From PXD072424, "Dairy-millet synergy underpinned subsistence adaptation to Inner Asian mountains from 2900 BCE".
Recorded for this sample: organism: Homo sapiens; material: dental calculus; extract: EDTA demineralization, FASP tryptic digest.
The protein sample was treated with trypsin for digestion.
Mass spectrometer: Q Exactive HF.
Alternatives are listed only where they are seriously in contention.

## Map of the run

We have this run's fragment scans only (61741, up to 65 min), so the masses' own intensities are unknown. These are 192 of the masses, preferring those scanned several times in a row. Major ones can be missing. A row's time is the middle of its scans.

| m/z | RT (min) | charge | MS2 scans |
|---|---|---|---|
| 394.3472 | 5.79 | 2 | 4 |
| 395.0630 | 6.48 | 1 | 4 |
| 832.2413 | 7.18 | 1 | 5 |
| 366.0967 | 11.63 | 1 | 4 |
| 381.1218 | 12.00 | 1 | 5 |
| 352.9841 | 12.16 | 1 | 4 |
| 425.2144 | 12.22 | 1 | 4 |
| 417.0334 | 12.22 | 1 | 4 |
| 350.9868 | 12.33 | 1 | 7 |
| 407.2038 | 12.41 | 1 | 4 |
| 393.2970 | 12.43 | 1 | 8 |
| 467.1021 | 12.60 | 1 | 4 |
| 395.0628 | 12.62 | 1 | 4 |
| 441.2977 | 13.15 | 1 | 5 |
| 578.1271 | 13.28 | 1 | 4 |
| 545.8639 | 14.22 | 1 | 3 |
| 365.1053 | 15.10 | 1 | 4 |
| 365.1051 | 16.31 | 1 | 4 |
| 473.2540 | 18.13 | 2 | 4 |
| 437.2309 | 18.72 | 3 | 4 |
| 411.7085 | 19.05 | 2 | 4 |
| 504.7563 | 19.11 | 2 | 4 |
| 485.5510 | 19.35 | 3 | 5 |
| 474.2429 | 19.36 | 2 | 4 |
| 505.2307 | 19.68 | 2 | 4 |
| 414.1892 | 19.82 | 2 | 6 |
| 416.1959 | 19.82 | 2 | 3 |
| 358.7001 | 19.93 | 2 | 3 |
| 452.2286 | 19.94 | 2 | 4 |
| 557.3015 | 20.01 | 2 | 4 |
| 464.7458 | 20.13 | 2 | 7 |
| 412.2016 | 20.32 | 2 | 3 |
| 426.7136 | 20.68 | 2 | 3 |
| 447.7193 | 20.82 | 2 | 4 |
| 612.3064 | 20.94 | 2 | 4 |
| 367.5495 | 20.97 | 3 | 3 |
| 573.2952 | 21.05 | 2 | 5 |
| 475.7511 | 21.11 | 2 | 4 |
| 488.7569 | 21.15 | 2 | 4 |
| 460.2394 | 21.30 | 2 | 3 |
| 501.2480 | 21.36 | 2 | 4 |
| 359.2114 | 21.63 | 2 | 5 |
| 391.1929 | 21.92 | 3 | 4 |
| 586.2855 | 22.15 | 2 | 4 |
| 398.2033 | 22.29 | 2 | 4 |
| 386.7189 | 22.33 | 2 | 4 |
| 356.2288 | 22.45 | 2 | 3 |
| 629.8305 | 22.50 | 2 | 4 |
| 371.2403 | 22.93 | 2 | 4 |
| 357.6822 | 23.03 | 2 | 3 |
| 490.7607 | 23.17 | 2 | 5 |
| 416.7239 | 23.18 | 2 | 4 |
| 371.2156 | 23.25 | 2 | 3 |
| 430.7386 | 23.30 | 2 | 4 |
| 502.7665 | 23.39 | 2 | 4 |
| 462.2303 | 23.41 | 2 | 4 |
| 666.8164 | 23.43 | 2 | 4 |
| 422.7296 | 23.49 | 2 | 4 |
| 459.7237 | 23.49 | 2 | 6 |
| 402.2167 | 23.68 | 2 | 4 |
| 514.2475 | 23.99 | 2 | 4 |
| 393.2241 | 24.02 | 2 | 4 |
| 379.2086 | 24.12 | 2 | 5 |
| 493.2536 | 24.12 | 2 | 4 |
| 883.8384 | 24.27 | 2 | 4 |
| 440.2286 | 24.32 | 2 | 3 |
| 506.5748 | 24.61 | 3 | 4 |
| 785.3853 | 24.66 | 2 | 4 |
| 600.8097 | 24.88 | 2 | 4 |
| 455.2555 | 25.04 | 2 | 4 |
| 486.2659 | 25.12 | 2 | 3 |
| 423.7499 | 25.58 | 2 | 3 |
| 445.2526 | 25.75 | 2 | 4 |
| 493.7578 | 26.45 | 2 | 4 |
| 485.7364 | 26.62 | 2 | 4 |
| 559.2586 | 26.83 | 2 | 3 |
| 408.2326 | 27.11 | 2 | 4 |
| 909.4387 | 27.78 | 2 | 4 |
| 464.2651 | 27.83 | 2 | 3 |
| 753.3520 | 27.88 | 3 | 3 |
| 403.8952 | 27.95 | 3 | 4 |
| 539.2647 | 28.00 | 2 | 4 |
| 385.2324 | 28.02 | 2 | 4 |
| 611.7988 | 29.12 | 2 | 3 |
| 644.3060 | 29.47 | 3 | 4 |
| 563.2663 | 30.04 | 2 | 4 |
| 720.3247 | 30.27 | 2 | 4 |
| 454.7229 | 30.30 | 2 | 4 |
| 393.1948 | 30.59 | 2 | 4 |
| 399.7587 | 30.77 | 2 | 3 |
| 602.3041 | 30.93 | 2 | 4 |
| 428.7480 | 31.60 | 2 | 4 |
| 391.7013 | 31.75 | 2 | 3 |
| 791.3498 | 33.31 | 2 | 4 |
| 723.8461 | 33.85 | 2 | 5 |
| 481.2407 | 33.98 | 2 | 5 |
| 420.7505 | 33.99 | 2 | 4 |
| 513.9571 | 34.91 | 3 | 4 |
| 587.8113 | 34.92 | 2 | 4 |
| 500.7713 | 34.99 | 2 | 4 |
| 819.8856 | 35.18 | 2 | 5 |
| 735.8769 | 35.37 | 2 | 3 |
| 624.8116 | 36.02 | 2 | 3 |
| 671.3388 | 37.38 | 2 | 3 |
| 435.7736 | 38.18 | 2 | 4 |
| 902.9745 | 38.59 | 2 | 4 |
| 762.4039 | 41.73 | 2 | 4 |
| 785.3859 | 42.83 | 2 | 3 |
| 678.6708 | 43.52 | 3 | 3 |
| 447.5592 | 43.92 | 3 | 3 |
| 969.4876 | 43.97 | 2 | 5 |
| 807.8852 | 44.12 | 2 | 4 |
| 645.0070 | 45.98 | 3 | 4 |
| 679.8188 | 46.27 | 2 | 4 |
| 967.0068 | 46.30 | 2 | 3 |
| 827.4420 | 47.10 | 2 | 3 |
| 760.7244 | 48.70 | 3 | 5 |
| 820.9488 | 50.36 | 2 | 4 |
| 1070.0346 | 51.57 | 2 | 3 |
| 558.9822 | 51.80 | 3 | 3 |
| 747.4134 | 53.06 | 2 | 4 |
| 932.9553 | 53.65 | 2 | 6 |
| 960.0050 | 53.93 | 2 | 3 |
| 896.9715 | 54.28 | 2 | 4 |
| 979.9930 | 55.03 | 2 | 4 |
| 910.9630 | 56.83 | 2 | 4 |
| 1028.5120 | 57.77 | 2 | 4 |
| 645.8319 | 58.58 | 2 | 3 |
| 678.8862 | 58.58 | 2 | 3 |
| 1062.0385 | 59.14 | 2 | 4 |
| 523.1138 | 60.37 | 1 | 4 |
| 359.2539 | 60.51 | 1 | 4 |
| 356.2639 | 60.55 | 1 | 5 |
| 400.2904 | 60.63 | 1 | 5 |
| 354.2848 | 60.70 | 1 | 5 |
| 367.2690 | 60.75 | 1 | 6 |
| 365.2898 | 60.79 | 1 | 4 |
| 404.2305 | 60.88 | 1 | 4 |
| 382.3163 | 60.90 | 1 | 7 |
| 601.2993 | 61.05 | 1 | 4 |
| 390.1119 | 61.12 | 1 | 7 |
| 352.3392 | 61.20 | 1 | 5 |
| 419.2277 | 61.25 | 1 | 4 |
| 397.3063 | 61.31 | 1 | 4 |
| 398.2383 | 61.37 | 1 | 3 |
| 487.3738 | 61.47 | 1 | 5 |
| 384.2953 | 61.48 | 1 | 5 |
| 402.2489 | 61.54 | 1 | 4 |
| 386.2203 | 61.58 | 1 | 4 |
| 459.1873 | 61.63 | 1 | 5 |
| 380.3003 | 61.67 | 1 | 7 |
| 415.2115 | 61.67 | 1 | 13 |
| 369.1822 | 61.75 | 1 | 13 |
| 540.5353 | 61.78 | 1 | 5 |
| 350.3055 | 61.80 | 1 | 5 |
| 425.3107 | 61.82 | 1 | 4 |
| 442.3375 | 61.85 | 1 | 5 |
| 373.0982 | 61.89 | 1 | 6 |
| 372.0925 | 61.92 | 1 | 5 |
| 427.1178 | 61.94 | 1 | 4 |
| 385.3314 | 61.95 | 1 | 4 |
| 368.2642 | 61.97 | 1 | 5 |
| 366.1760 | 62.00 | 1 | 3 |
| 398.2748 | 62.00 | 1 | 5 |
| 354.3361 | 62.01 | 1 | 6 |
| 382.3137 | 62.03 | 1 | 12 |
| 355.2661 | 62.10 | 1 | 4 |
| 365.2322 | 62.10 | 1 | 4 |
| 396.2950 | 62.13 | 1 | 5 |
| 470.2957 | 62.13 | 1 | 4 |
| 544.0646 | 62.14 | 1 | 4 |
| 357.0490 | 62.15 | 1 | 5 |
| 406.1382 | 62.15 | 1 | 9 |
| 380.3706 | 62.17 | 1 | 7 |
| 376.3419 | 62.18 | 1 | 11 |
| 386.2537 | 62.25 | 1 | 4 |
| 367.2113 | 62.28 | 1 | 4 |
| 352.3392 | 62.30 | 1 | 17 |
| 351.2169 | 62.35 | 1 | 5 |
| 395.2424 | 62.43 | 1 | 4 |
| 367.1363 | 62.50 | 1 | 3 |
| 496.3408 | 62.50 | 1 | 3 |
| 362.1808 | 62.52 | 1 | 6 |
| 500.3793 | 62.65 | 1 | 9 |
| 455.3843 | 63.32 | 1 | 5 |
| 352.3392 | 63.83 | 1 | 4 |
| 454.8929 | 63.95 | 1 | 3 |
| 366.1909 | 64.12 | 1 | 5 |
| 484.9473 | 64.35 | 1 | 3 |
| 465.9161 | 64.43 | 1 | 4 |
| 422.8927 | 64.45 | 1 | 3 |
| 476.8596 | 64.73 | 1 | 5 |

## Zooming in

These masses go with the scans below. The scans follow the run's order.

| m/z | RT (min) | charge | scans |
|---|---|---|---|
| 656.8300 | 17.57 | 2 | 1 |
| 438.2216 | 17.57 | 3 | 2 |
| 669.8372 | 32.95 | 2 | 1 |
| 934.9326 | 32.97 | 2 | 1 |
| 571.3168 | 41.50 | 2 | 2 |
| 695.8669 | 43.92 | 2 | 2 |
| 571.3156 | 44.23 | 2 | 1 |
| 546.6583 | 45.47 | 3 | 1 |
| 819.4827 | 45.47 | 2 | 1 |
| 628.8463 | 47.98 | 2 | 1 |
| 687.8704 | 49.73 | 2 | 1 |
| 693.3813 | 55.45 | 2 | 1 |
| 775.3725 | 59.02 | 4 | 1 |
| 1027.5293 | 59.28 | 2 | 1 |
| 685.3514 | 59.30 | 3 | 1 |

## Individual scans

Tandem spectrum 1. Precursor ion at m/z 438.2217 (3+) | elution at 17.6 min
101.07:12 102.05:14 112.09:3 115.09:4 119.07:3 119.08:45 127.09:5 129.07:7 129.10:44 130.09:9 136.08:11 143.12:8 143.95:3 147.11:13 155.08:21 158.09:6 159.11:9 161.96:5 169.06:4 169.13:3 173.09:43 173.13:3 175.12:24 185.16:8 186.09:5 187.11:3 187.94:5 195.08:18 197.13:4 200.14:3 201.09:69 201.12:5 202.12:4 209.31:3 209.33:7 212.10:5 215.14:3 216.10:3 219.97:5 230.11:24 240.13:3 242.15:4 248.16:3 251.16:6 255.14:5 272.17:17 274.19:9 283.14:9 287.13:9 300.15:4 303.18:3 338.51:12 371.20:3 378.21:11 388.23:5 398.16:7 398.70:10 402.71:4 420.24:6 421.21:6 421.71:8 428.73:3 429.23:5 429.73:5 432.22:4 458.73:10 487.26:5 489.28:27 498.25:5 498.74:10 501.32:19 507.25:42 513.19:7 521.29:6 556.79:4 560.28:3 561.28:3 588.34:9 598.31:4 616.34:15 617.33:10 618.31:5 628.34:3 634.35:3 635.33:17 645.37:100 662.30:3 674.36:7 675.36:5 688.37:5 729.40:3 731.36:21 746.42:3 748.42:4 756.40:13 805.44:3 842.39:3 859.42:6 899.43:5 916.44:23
Shortlist: {"AEVPGQDN(+0.98)TKPR": "99%"}
Assigned peaks: y(1) 175.12, y(2) 272.17, y(4) 501.32, y(4)²⁺ 251.16, y(5) 616.34, y(6) 731.36, y(7) 859.42, y(8) 916.44, y(8)²⁺ 458.73, y(9)²⁺ 507.25, y(9)³⁺ 338.51, y(10)²⁺ 556.79, b(2) 201.09, b(3) 300.15, y(1)-NH3 158.09, y(2)-NH3 255.14, y(7)-NH3 842.39, y(7)-H2O²⁺ 421.21, y(7)-NH3²⁺ 421.71, y(8)-NH3 899.43, y(9)-H2O²⁺ 498.25, y(9)-NH3²⁺ 498.74, a(2) 173.09, precursor-H2O³⁺ 432.22, PGQ internal 283.14, PGQD internal 398.16, PGQDN(+0.98) internal 513.19, imm Q 101.07, imm E 102.05, imm R-NH3 112.09

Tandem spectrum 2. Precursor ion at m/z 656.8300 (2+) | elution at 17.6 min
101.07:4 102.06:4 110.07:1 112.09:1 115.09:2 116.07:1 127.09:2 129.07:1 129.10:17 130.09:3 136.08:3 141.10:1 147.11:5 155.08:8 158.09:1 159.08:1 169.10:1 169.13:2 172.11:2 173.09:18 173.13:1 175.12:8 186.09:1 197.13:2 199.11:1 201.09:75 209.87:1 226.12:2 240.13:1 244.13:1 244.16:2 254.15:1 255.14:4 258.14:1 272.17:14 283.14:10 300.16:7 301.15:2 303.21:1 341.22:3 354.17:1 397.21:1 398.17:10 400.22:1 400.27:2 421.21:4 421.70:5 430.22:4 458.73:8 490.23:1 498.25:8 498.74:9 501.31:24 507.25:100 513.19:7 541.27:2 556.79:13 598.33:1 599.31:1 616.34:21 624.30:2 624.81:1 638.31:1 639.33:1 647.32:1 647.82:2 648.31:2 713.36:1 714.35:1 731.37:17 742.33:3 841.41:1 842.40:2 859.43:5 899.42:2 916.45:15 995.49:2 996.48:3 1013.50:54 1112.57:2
The same neutral mass as scan 1, at another charge and at about the same time. The peaks in common include scan 1's y(4), y(5), y(6), y(7), y(8), y(8)²⁺, y(9)²⁺ and y(10)²⁺.
Shortlist: {"AEVPGQDN(+0.98)TKPR": "99%"}
Assigned peaks: y(1) 175.12, y(2) 272.17, y(3) 400.27, y(4) 501.31, y(5) 616.34, y(6) 731.37, y(7) 859.43, y(7)²⁺ 430.22, y(8) 916.45, y(8)²⁺ 458.73, y(9) 1013.50, y(9)²⁺ 507.25, y(10) 1112.57, y(10)²⁺ 556.79, b(2) 201.09, b(3) 300.16, b(4) 397.21, y(1)-NH3 158.09, y(2)-NH3 255.14, y(5)-H2O 598.33, y(5)-NH3 599.31, y(6)-H2O 713.36, y(6)-NH3 714.35, y(7)-H2O 841.41, y(7)-NH3 842.40, y(7)-H2O²⁺ 421.21, y(7)-NH3²⁺ 421.70, y(8)-NH3 899.42, y(9)-H2O 995.49, y(9)-H2O²⁺ 498.25, y(9)-NH3²⁺ 498.74, a(2) 173.09, precursor-H2O²⁺ 647.82, precursor-NH3²⁺ 648.31, PG-CO internal 127.09, PG internal 155.08, VP-CO internal 169.13, GQ internal 186.09, VP internal 197.13, VPG internal 254.15, PGQ internal 283.14, PGQD internal 398.17, PGQDN(+0.98) internal 513.19, imm Q 101.07, imm E 102.06, imm R-NH3 112.09

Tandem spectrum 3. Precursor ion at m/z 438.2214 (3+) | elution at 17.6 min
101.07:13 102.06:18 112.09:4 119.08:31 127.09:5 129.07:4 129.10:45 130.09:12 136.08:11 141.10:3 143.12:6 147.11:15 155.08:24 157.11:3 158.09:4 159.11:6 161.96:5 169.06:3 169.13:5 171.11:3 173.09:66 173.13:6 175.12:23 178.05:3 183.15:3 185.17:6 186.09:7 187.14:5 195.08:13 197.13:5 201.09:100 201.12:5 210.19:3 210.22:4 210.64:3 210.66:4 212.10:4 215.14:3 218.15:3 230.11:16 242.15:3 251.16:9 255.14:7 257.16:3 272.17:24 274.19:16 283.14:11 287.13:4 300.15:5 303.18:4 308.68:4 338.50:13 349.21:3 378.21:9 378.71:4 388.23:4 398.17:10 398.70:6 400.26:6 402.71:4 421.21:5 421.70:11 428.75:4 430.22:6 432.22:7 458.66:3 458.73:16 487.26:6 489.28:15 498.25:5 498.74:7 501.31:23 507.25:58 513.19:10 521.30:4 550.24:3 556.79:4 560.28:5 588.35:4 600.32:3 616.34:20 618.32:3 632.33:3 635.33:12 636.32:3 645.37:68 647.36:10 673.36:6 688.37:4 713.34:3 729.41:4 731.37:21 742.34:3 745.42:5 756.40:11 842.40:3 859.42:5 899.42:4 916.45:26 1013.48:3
The same precursor as scan 1 and at about the same time. The peaks in common include scan 1's y(5), y(6), y(7), y(8), y(8)²⁺, y(9)²⁺, y(9)³⁺ and y(10)²⁺.
Shortlist: {"AEVPGQDN(+0.98)TKPR": "99%"}
Assigned peaks: y(1) 175.12, y(2) 272.17, y(3) 400.26, y(4) 501.31, y(4)²⁺ 251.16, y(5) 616.34, y(5)²⁺ 308.68, y(6) 731.37, y(7) 859.42, y(7)²⁺ 430.22, y(8) 916.45, y(8)²⁺ 458.73, y(9)²⁺ 507.25, y(9)³⁺ 338.50, y(10)²⁺ 556.79, b(2) 201.09, b(3) 300.15, y(1)-H2O 157.11, y(1)-NH3 158.09, y(2)-NH3 255.14, y(7)-NH3 842.40, y(7)-H2O²⁺ 421.21, y(7)-NH3²⁺ 421.70, y(8)-NH3 899.42, y(9)-H2O²⁺ 498.25, y(9)-NH3²⁺ 498.74, a(2) 173.09, precursor-H2O³⁺ 432.22, PG-CO internal 127.09, PG internal 155.08, VP-CO internal 169.13, GQ internal 186.09, VP internal 197.13, PGQ internal 283.14, PGQD internal 398.17, PGQDN(+0.98) internal 513.19, imm Q 101.07, imm E 102.06, imm R-NH3 112.09

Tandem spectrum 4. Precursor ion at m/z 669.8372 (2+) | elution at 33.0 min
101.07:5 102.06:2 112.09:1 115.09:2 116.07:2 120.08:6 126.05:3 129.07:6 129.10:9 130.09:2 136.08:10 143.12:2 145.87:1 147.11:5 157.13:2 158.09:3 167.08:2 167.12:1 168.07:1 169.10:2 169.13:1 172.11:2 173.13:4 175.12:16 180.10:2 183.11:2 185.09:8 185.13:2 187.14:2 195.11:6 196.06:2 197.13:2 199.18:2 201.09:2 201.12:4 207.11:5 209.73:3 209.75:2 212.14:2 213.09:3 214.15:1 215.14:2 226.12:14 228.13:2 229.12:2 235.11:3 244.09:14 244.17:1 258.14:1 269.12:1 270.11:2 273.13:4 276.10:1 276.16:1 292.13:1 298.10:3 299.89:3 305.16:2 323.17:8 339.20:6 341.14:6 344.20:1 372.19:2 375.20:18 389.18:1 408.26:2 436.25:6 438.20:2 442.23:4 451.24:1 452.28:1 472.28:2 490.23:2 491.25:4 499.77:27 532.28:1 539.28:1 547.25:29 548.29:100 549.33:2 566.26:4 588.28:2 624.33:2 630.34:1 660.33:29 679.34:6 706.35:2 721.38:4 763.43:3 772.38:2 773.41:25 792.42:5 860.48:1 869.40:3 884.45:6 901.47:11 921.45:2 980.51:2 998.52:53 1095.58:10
Shortlist: {"AGDPPQLIGN(+0.98)AER": "99%"}
Assigned peaks: y(1) 175.12, y(3) 375.20, y(4) 490.23, y(5) 547.25, y(6) 660.33, y(7) 773.41, y(8) 901.47, y(8)²⁺ 451.24, y(9) 998.52, y(9)²⁺ 499.77, y(10) 1095.58, y(10)²⁺ 548.29, b(2) 129.07, b(3) 244.09, b(4) 341.14, b(5) 438.20, b(6) 566.26, b(7) 679.34, b(8) 792.42, y(1)-NH3 158.09, y(8)-NH3 884.45, y(8)-H2O²⁺ 442.23, y(9)-H2O 980.51, y(9)-NH3²⁺ 491.25, a(2) 101.07, PP-CO internal 167.12, DP-CO internal 185.09, PP internal 195.11, AE internal 201.09, DP internal 213.09, PQ internal 226.12, GDP internal 270.11, PPQ internal 323.17, PQL internal 339.20, PPQL internal 436.25, PQLI internal 452.28, PQLIGN(+0.98) internal 624.33, imm E 102.06, imm R-NH3 112.09

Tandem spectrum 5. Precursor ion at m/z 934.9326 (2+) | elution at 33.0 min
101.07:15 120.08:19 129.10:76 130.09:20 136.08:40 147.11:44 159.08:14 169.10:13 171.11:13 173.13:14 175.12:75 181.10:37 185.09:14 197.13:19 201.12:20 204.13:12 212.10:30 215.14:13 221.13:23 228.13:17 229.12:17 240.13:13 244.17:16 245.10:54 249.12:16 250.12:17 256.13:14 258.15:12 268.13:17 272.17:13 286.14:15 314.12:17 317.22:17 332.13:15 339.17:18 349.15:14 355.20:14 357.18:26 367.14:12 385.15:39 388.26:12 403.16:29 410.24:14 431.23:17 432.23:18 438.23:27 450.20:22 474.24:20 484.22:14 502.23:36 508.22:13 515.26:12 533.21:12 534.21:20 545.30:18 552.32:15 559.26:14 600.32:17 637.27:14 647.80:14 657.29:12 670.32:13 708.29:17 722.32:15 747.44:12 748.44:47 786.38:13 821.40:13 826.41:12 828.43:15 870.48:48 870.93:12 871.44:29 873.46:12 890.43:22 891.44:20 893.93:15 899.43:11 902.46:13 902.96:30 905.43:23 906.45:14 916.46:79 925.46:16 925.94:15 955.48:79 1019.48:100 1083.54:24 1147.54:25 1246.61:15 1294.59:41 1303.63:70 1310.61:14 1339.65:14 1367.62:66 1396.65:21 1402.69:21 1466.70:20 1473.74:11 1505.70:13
Shortlist: {"M(+15.99)PSAVGYQPTLAEEM(+15.99)GR": "99%"}
Assigned peaks: y(1) 175.12, y(4) 508.22, y(5) 637.27, y(6) 708.29, y(7) 821.40, y(9) 1019.48, y(10) 1147.54, y(11) 1310.61, y(12) 1367.62, y(13) 1466.70, b(2) 245.10, b(3) 332.13, b(4) 403.16, b(5) 502.23, b(6) 559.26, b(7) 722.32, y(9)-CH4SO 955.48, y(10)-CH4SO 1083.54, y(11)-CH4SO 1246.61, y(12)-CH4SO 1303.63, y(13)-CH4SO 1402.69, y(14)-CH4SO 1473.74, b(2)-CH4SO 181.10, b(3)-CH4SO 268.13, b(3)-H2O 314.12, b(4)-CH4SO 339.17, b(4)-H2O 385.15, b(5)-CH4SO 438.23, b(5)-H2O 484.22, b(8)-CH4SO 786.38, a(5) 474.24, precursor-H2O²⁺ 925.94, AVG internal 228.13, SAV-H2O internal 240.13, PSA internal 256.13, SAV internal 258.15, GYQ internal 349.15, PSAV internal 355.20, imm Q 101.07, imm Y 136.08

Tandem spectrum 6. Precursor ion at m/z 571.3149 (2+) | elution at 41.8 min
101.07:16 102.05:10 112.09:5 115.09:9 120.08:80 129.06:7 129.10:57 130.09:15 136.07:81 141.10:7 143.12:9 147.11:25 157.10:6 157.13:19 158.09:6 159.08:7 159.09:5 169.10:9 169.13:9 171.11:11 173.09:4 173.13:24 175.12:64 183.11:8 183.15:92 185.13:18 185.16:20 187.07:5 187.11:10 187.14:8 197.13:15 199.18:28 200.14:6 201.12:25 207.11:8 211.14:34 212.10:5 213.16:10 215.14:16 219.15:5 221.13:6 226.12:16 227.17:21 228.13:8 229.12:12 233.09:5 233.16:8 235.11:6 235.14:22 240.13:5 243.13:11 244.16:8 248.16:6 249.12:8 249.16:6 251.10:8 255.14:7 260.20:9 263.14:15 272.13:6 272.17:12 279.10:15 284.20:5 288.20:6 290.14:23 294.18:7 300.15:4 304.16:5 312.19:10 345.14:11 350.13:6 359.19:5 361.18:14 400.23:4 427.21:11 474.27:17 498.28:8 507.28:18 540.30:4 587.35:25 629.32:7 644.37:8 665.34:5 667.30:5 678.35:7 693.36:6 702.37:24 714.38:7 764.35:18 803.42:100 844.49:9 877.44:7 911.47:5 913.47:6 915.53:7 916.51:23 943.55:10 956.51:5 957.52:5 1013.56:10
Shortlist: {"QPITDLLADR": "99%"}
Assigned peaks: y(1) 175.12, y(2) 290.14, y(3) 361.18, y(4) 474.27, y(5) 587.35, y(5)²⁺ 294.18, y(6) 702.37, y(7) 803.42, y(8) 916.51, y(9) 1013.56, y(9)²⁺ 507.28, b(2) 226.12, y(1)-NH3 158.09, y(2)-H2O 272.13, y(9)-H2O²⁺ 498.28, a(1) 101.07, LAD internal 300.15, PIT internal 312.19, PITD internal 427.21, PITDL internal 540.30, imm R-NH3 112.09

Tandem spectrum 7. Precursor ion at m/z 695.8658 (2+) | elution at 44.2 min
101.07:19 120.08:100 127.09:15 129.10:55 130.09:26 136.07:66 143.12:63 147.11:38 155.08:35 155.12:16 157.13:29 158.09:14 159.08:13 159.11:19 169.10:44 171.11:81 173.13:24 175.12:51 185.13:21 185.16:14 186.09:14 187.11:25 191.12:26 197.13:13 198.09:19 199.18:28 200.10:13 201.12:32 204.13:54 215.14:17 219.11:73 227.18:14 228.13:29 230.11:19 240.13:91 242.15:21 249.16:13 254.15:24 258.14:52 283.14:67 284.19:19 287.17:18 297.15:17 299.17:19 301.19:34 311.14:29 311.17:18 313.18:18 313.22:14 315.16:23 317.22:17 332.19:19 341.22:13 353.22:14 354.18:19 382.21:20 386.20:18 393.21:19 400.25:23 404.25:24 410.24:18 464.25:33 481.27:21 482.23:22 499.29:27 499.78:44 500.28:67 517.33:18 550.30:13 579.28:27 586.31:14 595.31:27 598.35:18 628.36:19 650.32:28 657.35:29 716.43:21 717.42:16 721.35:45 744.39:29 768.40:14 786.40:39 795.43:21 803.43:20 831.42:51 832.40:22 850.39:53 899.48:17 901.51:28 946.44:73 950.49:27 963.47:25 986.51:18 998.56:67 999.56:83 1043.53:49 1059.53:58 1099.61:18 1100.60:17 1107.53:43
Shortlist: {"GLVASIEAADAM(+15.99)VK": "99%"}
Assigned peaks: y(1) 147.11, y(3) 393.21, y(4) 464.25, y(5) 579.28, y(6) 650.32, y(7) 721.35, y(8) 850.39, y(9) 963.47, b(2) 171.11, b(4) 341.22, y(1)-H2O 129.10, y(1)-NH3 130.09, y(4)-CH4SO 400.25, y(7)-CH4SO 657.35, y(8)-CH4SO 786.40, y(9)-CH4SO 899.48, y(9)-NH3 946.44, y(10)-CH4SO 986.51, b(5)-H2O 410.24, a(2) 143.12, a(4) 313.22

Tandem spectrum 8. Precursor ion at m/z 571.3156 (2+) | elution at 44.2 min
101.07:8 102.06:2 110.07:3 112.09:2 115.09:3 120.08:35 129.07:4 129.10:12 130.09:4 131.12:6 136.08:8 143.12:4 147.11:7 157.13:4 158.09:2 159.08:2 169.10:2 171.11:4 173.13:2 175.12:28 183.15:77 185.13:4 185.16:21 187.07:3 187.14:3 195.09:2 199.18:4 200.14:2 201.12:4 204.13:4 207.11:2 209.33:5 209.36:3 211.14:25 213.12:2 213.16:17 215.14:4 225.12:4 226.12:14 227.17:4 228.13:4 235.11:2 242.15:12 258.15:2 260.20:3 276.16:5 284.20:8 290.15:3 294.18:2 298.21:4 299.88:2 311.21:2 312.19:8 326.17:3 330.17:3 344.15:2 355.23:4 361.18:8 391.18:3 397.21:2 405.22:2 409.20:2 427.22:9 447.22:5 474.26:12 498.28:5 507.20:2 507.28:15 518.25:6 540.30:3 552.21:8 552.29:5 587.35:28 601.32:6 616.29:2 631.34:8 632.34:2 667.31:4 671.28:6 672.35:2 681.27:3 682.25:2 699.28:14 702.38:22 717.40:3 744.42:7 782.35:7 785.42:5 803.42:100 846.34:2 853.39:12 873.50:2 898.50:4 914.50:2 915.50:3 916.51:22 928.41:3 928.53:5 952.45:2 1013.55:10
Same precursor as scan 6, but 2 min later. Recurring here: scan 6's y(4), y(5), y(5)²⁺, y(6), y(7), y(8), y(9) and y(9)²⁺.
Shortlist: {"QPITDLLADR": "99%"}
Assigned peaks: y(1) 175.12, y(2) 290.15, y(3) 361.18, y(4) 474.26, y(5) 587.35, y(5)²⁺ 294.18, y(6) 702.38, y(7) 803.42, y(8) 916.51, y(9) 1013.55, y(9)²⁺ 507.28, b(2) 226.12, y(1)-NH3 158.09, y(3)-NH3 344.15, y(8)-H2O 898.50, y(9)-H2O²⁺ 498.28, a(1) 101.07, a(3) 311.21, LLA internal 298.21, PIT internal 312.19, ITD internal 330.17, PITD internal 427.22, PITDL internal 540.30, imm R-NH3 112.09

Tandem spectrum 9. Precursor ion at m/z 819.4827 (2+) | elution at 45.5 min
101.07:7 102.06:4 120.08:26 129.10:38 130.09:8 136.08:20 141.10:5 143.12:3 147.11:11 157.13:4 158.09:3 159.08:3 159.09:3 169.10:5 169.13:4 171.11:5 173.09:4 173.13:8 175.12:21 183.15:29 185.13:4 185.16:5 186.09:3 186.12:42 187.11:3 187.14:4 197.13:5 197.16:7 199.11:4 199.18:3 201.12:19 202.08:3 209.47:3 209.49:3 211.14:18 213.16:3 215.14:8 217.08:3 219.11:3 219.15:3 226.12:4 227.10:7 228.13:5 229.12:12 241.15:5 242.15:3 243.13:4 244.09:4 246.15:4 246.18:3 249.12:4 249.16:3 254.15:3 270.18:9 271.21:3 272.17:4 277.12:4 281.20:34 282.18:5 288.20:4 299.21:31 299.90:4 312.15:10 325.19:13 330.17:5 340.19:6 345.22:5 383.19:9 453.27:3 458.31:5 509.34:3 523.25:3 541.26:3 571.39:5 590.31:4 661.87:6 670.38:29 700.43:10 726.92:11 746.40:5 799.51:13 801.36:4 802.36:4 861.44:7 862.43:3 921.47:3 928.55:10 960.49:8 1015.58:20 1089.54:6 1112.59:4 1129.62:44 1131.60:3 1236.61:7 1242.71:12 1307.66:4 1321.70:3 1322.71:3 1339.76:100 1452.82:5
Shortlist: {"GKLPINSEVEILGIR": "99%"}
Assigned peaks: y(1) 175.12, y(2) 288.20, y(3) 345.22, y(4) 458.31, y(5) 571.39, y(6) 700.43, y(7) 799.51, y(8) 928.55, y(9) 1015.58, y(10) 1129.62, y(11) 1242.71, y(12) 1339.76, y(12)²⁺ 670.38, y(13)²⁺ 726.92, b(2) 186.12, b(3) 299.21, b(5) 509.34, y(1)-NH3 158.09, y(10)-NH3 1112.59, y(12)-NH3²⁺ 661.87, b(2)-NH3 169.10, b(3)-H2O 281.20, b(3)-NH3 282.18, a(3) 271.21, LG-CO internal 143.12, LG internal 171.11, LP-CO internal 183.15, EV-CO internal 201.12, NS internal 202.08, LP internal 211.14, EI-CO internal 215.14, SE internal 217.08, IN internal 228.13, EV internal 229.12, EI internal 243.13, PIN internal 325.19, PINSE internal 541.26, imm E 102.06

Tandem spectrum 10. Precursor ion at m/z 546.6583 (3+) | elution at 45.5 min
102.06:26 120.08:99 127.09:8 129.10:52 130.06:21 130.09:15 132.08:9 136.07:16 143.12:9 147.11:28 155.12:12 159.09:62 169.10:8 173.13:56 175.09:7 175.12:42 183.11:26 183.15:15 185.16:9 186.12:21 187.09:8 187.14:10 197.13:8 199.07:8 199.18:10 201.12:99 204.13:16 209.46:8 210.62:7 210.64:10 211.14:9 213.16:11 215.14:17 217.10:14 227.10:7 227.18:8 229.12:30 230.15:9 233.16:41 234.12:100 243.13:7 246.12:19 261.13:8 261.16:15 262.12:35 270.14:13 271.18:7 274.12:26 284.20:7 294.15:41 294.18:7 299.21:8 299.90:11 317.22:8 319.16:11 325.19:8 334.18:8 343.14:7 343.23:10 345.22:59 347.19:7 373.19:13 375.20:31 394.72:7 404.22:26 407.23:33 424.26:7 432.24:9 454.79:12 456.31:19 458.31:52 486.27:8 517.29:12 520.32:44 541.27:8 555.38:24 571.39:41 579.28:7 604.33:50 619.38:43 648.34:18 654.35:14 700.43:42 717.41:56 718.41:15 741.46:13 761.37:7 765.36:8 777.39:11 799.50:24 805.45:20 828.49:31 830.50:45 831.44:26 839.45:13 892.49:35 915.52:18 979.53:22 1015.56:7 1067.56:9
Same neutral mass as scan 9, in a different charge state and at about the same time. Recurring here: scan 9's b(3), y(1), y(3), y(4), y(5), y(6), y(7) and y(9).
Shortlist: {"GKLPINSEVEILGIR": "99%"}
Assigned peaks: y(1) 175.12, y(3) 345.22, y(4) 458.31, y(5) 571.39, y(6) 700.43, y(7) 799.50, y(9) 1015.56, b(2) 186.12, b(3) 299.21, b(8) 839.45, b(10) 1067.56, y(2)-NH3 271.18, y(13)-NH3²⁺ 718.41, b(2)-NH3 169.10, b(7)-NH3²⁺ 347.19, imm E 102.06

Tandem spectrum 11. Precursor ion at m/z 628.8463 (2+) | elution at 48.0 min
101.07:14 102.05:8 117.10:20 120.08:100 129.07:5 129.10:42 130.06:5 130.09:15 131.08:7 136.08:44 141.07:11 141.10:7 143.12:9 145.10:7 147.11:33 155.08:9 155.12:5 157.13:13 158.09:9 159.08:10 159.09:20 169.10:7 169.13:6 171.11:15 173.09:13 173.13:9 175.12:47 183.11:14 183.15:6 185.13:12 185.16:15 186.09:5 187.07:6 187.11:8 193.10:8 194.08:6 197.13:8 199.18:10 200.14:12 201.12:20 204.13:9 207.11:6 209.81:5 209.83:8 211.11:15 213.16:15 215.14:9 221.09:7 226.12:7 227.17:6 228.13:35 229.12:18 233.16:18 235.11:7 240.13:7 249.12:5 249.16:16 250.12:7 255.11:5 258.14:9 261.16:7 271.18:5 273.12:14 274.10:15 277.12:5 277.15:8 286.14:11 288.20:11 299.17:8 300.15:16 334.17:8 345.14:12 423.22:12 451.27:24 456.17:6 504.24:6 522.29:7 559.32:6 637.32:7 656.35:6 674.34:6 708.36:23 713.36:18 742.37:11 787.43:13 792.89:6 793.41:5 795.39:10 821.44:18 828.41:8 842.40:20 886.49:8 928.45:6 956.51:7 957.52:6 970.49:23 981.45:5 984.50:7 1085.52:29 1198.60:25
Shortlist: {"LDAAVLDEVVGR": "90%"}
Assigned peaks: y(1) 175.12, y(5) 559.32, y(6) 674.34, y(7) 787.43, y(8) 886.49, y(9) 957.52, b(2) 229.12, b(3) 300.15, y(1)-NH3 158.09, y(6)-H2O 656.35, b(2)-H2O 211.11, a(2) 201.12, imm E 102.05
Another precursor seems to contribute: INATGNILDKEFDYLR (3+, m/z 628.00): b(2) 228.13, y(2) 288.20, b(3) 299.17, y(3) 451.27, y(5) 713.36, y(6) 842.40, y(7) 970.49, y(8) 1085.52, y(9) 1198.60

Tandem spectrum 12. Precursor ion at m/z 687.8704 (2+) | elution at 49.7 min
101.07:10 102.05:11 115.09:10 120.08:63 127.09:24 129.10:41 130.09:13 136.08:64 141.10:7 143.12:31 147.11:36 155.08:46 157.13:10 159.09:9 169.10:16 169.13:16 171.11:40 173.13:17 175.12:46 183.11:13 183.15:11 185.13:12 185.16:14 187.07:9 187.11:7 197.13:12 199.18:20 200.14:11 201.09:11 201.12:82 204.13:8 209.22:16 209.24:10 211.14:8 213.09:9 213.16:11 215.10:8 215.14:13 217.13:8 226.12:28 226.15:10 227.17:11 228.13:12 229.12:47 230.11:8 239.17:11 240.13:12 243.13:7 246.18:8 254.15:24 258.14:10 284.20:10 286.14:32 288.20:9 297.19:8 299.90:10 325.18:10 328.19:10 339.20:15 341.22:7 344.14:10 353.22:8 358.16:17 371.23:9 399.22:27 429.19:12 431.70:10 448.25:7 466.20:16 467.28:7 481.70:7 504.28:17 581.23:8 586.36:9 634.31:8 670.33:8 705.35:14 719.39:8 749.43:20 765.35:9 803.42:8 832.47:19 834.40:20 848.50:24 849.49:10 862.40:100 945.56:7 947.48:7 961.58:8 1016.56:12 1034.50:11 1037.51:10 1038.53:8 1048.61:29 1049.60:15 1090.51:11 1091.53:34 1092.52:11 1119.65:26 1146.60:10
Relative to scan 7, the neutral mass is about 15.99 Da lighter. Recurring here: that scan's b(2), b(4) and y(1). Moved by the same mass: scan 7's y(4) to 448.25, y(6) to 634.31, y(7) to 705.35, y(8) to 834.40, y(9) to 947.48.
Shortlist: {"GLVASIEAADAMVK": "90%"}
Assigned peaks: y(1) 147.11, y(2) 246.18, y(4) 448.25, y(6) 634.31, y(7) 705.35, y(8) 834.40, y(9) 947.48, y(10) 1034.50, b(2) 171.11, b(4) 341.22, y(1)-H2O 129.10, y(1)-NH3 130.09, a(2) 143.12, imm E 102.05

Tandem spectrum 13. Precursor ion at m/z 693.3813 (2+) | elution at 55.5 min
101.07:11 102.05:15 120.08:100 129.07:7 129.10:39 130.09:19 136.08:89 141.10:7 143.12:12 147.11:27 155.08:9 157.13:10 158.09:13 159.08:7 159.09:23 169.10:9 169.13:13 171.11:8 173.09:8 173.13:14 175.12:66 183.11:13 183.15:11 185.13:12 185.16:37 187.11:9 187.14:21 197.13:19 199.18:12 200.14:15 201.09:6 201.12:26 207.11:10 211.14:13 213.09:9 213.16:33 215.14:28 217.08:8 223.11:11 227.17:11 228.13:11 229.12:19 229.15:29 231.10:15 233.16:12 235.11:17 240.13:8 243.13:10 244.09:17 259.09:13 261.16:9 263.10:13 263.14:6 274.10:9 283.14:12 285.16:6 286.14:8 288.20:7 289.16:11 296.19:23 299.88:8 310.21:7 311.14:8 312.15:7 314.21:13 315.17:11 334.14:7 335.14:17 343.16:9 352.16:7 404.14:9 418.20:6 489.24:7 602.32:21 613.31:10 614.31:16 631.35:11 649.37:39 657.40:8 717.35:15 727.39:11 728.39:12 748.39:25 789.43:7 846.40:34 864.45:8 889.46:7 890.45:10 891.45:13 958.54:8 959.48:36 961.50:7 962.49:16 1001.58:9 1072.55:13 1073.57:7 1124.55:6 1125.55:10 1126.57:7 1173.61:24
Shortlist: {"VLTLLEDLAENR": "99%"}
Assigned peaks: y(1) 175.12, y(2) 289.16, y(3) 418.20, y(4) 489.24, y(5) 602.32, y(6) 717.35, y(7) 846.40, y(8) 959.48, y(9) 1072.55, y(10) 1173.61, b(2) 213.16, b(3) 314.21, y(1)-NH3 158.09, b(3)-H2O 296.19, a(2) 185.16, imm E 102.05

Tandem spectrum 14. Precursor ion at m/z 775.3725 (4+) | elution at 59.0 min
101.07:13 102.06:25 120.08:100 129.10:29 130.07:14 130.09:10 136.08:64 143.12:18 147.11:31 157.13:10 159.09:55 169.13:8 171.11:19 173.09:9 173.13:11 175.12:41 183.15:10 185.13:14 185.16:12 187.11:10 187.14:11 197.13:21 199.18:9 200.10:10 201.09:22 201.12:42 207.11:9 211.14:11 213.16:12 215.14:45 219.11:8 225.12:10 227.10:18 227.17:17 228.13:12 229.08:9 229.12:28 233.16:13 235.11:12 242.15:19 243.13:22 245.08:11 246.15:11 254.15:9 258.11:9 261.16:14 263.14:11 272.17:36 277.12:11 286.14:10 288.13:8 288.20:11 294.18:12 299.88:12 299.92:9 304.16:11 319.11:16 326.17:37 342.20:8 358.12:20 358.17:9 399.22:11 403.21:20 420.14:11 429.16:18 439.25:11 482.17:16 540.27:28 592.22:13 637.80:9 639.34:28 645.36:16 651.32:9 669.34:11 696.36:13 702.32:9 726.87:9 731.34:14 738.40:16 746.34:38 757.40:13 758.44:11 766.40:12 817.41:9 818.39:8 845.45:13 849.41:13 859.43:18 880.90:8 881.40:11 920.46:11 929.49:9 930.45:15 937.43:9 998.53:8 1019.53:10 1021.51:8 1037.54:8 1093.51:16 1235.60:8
Shortlist: {"ELTPEVLQEWLDELEEM(+15.99)M(+15.99)LVVHMPR": "90%"}
Assigned peaks: y(1) 175.12, y(2) 272.17, y(3) 403.21, y(4) 540.27, y(5) 639.34, y(6) 738.40, y(8) 998.53, y(10)²⁺ 637.80, y(11)²⁺ 702.32, y(14)²⁺ 880.90, y(15)²⁺ 937.43, b(2) 243.13, b(6) 669.34, b(2)-H2O 225.12, b(3)-H2O 326.17, b(6)-H2O 651.32, b(9)-H2O 1021.51, a(1) 102.06, a(2) 215.14, EVL internal 342.20, PEVL internal 439.25, PEVLQE internal 696.36, imm Q 101.07, imm W 159.09, y(14)²⁺+i 881.40

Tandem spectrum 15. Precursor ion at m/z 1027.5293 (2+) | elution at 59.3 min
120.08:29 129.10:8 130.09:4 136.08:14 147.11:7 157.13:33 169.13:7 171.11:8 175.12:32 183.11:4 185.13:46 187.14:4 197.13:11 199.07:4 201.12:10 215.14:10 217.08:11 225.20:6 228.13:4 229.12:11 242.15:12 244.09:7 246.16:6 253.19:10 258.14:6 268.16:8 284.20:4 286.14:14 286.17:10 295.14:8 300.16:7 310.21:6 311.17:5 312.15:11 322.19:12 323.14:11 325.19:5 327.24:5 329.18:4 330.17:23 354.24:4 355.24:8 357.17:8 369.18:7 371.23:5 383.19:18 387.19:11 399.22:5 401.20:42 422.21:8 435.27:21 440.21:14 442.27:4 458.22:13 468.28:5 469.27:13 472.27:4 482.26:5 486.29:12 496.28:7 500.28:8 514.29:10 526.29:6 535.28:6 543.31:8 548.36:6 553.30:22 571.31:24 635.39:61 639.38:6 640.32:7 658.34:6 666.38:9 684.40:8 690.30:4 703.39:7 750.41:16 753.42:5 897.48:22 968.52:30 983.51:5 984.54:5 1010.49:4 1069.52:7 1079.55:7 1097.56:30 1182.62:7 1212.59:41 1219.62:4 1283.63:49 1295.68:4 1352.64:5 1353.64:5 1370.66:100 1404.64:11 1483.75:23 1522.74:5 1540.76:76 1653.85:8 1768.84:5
Shortlist: {"ALTDLGLSADEAFDSILFR": "99%"}
Assigned peaks: y(1) 175.12, y(2) 322.19, y(3) 435.27, y(4) 548.36, y(5) 635.39, y(6) 750.41, y(7) 897.48, y(8) 968.52, y(9) 1097.56, y(10) 1212.59, y(11) 1283.63, y(12) 1370.66, y(13) 1483.75, y(14) 1540.76, y(15) 1653.85, b(2) 185.13, b(3) 286.17, b(4) 401.20, b(5) 514.29, b(6) 571.31, b(7) 684.40, y(9)-H2O 1079.55, y(12)-H2O 1352.64, y(12)-NH3 1353.64, b(3)-H2O 268.16, b(4)-H2O 383.19, b(5)-H2O 496.28, b(6)-H2O 553.30, b(7)-H2O 666.38, b(8)-H2O 753.42, a(2) 157.13, a(5) 486.29, a(6) 543.31, LG internal 171.11, LS-H2O internal 183.11, LT-CO internal 187.14, LT-H2O internal 197.13, TD-H2O internal 199.07, LS internal 201.12, LT internal 215.14, TD internal 217.08, DL internal 229.12, GLS internal 258.14, LGL internal 284.20, DLG internal 286.14, LTD-H2O internal 312.15, GLSA internal 329.18, LTD internal 330.17, LGLS internal 371.23, TDLG internal 387.19, DLGL internal 399.22, imm F 120.08

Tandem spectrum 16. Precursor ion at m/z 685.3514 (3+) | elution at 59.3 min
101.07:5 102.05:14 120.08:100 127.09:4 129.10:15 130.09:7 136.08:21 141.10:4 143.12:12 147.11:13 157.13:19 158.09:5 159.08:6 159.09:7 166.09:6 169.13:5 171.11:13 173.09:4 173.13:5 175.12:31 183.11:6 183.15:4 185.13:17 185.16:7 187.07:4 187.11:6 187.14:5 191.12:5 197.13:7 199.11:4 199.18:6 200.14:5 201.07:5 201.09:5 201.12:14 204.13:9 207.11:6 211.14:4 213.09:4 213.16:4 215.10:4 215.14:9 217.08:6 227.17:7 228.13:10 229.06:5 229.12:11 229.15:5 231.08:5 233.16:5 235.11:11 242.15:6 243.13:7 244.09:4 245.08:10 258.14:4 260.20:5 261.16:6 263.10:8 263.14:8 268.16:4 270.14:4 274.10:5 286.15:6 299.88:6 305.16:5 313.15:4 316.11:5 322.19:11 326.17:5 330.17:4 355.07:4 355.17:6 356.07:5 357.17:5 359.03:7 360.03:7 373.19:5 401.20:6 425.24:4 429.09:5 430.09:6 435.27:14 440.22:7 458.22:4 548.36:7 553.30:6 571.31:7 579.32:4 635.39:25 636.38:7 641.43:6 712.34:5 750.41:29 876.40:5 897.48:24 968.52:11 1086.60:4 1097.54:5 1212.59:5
The same neutral mass as scan 15, at another charge and at about the same time. Recurring here: that scan's y(2), y(3), y(4), y(5), y(6), y(7), y(8) and y(10).
Shortlist: {"ALTDLGLSADEAFDSILFR": "99%"}
Assigned peaks: y(1) 175.12, y(2) 322.19, y(3) 435.27, y(4) 548.36, y(5) 635.39, y(6) 750.41, y(7) 897.48, y(8) 968.52, y(10) 1212.59, b(2) 185.13, b(4) 401.20, b(6) 571.31, y(1)-NH3 158.09, y(2)-NH3 305.16, b(3)-H2O 268.16, b(6)-H2O 553.30, a(2) 157.13, GLS internal 258.14, SAD internal 274.10, ADE internal 316.11, LTD internal 330.17, imm E 102.05, imm F 120.08

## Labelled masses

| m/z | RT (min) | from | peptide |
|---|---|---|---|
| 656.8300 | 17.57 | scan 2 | AEVPGQDN(+0.98)TKPR |
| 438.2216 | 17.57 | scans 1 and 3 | AEVPGQDN(+0.98)TKPR |
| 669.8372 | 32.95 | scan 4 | AGDPPQLIGN(+0.98)AER |
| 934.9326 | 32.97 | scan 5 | M(+15.99)PSAVGYQPTLAEEM(+15.99)GR |
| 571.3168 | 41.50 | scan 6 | QPITDLLADR |
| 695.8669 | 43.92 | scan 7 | GLVASIEAADAM(+15.99)VK |
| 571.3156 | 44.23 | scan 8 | QPITDLLADR |
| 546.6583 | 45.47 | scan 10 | GKLPINSEVEILGIR |
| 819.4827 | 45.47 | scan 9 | GKLPINSEVEILGIR |
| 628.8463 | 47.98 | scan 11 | LDAAVLDEVVGR |
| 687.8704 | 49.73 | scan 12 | GLVASIEAADAMVK |
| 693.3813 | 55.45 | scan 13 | VLTLLEDLAENR |
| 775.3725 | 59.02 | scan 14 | ELTPEVLQEWLDELEEM(+15.99)M(+15.99)LVVHMPR |
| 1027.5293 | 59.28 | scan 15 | ALTDLGLSADEAFDSILFR |
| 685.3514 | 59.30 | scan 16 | ALTDLGLSADEAFDSILFR |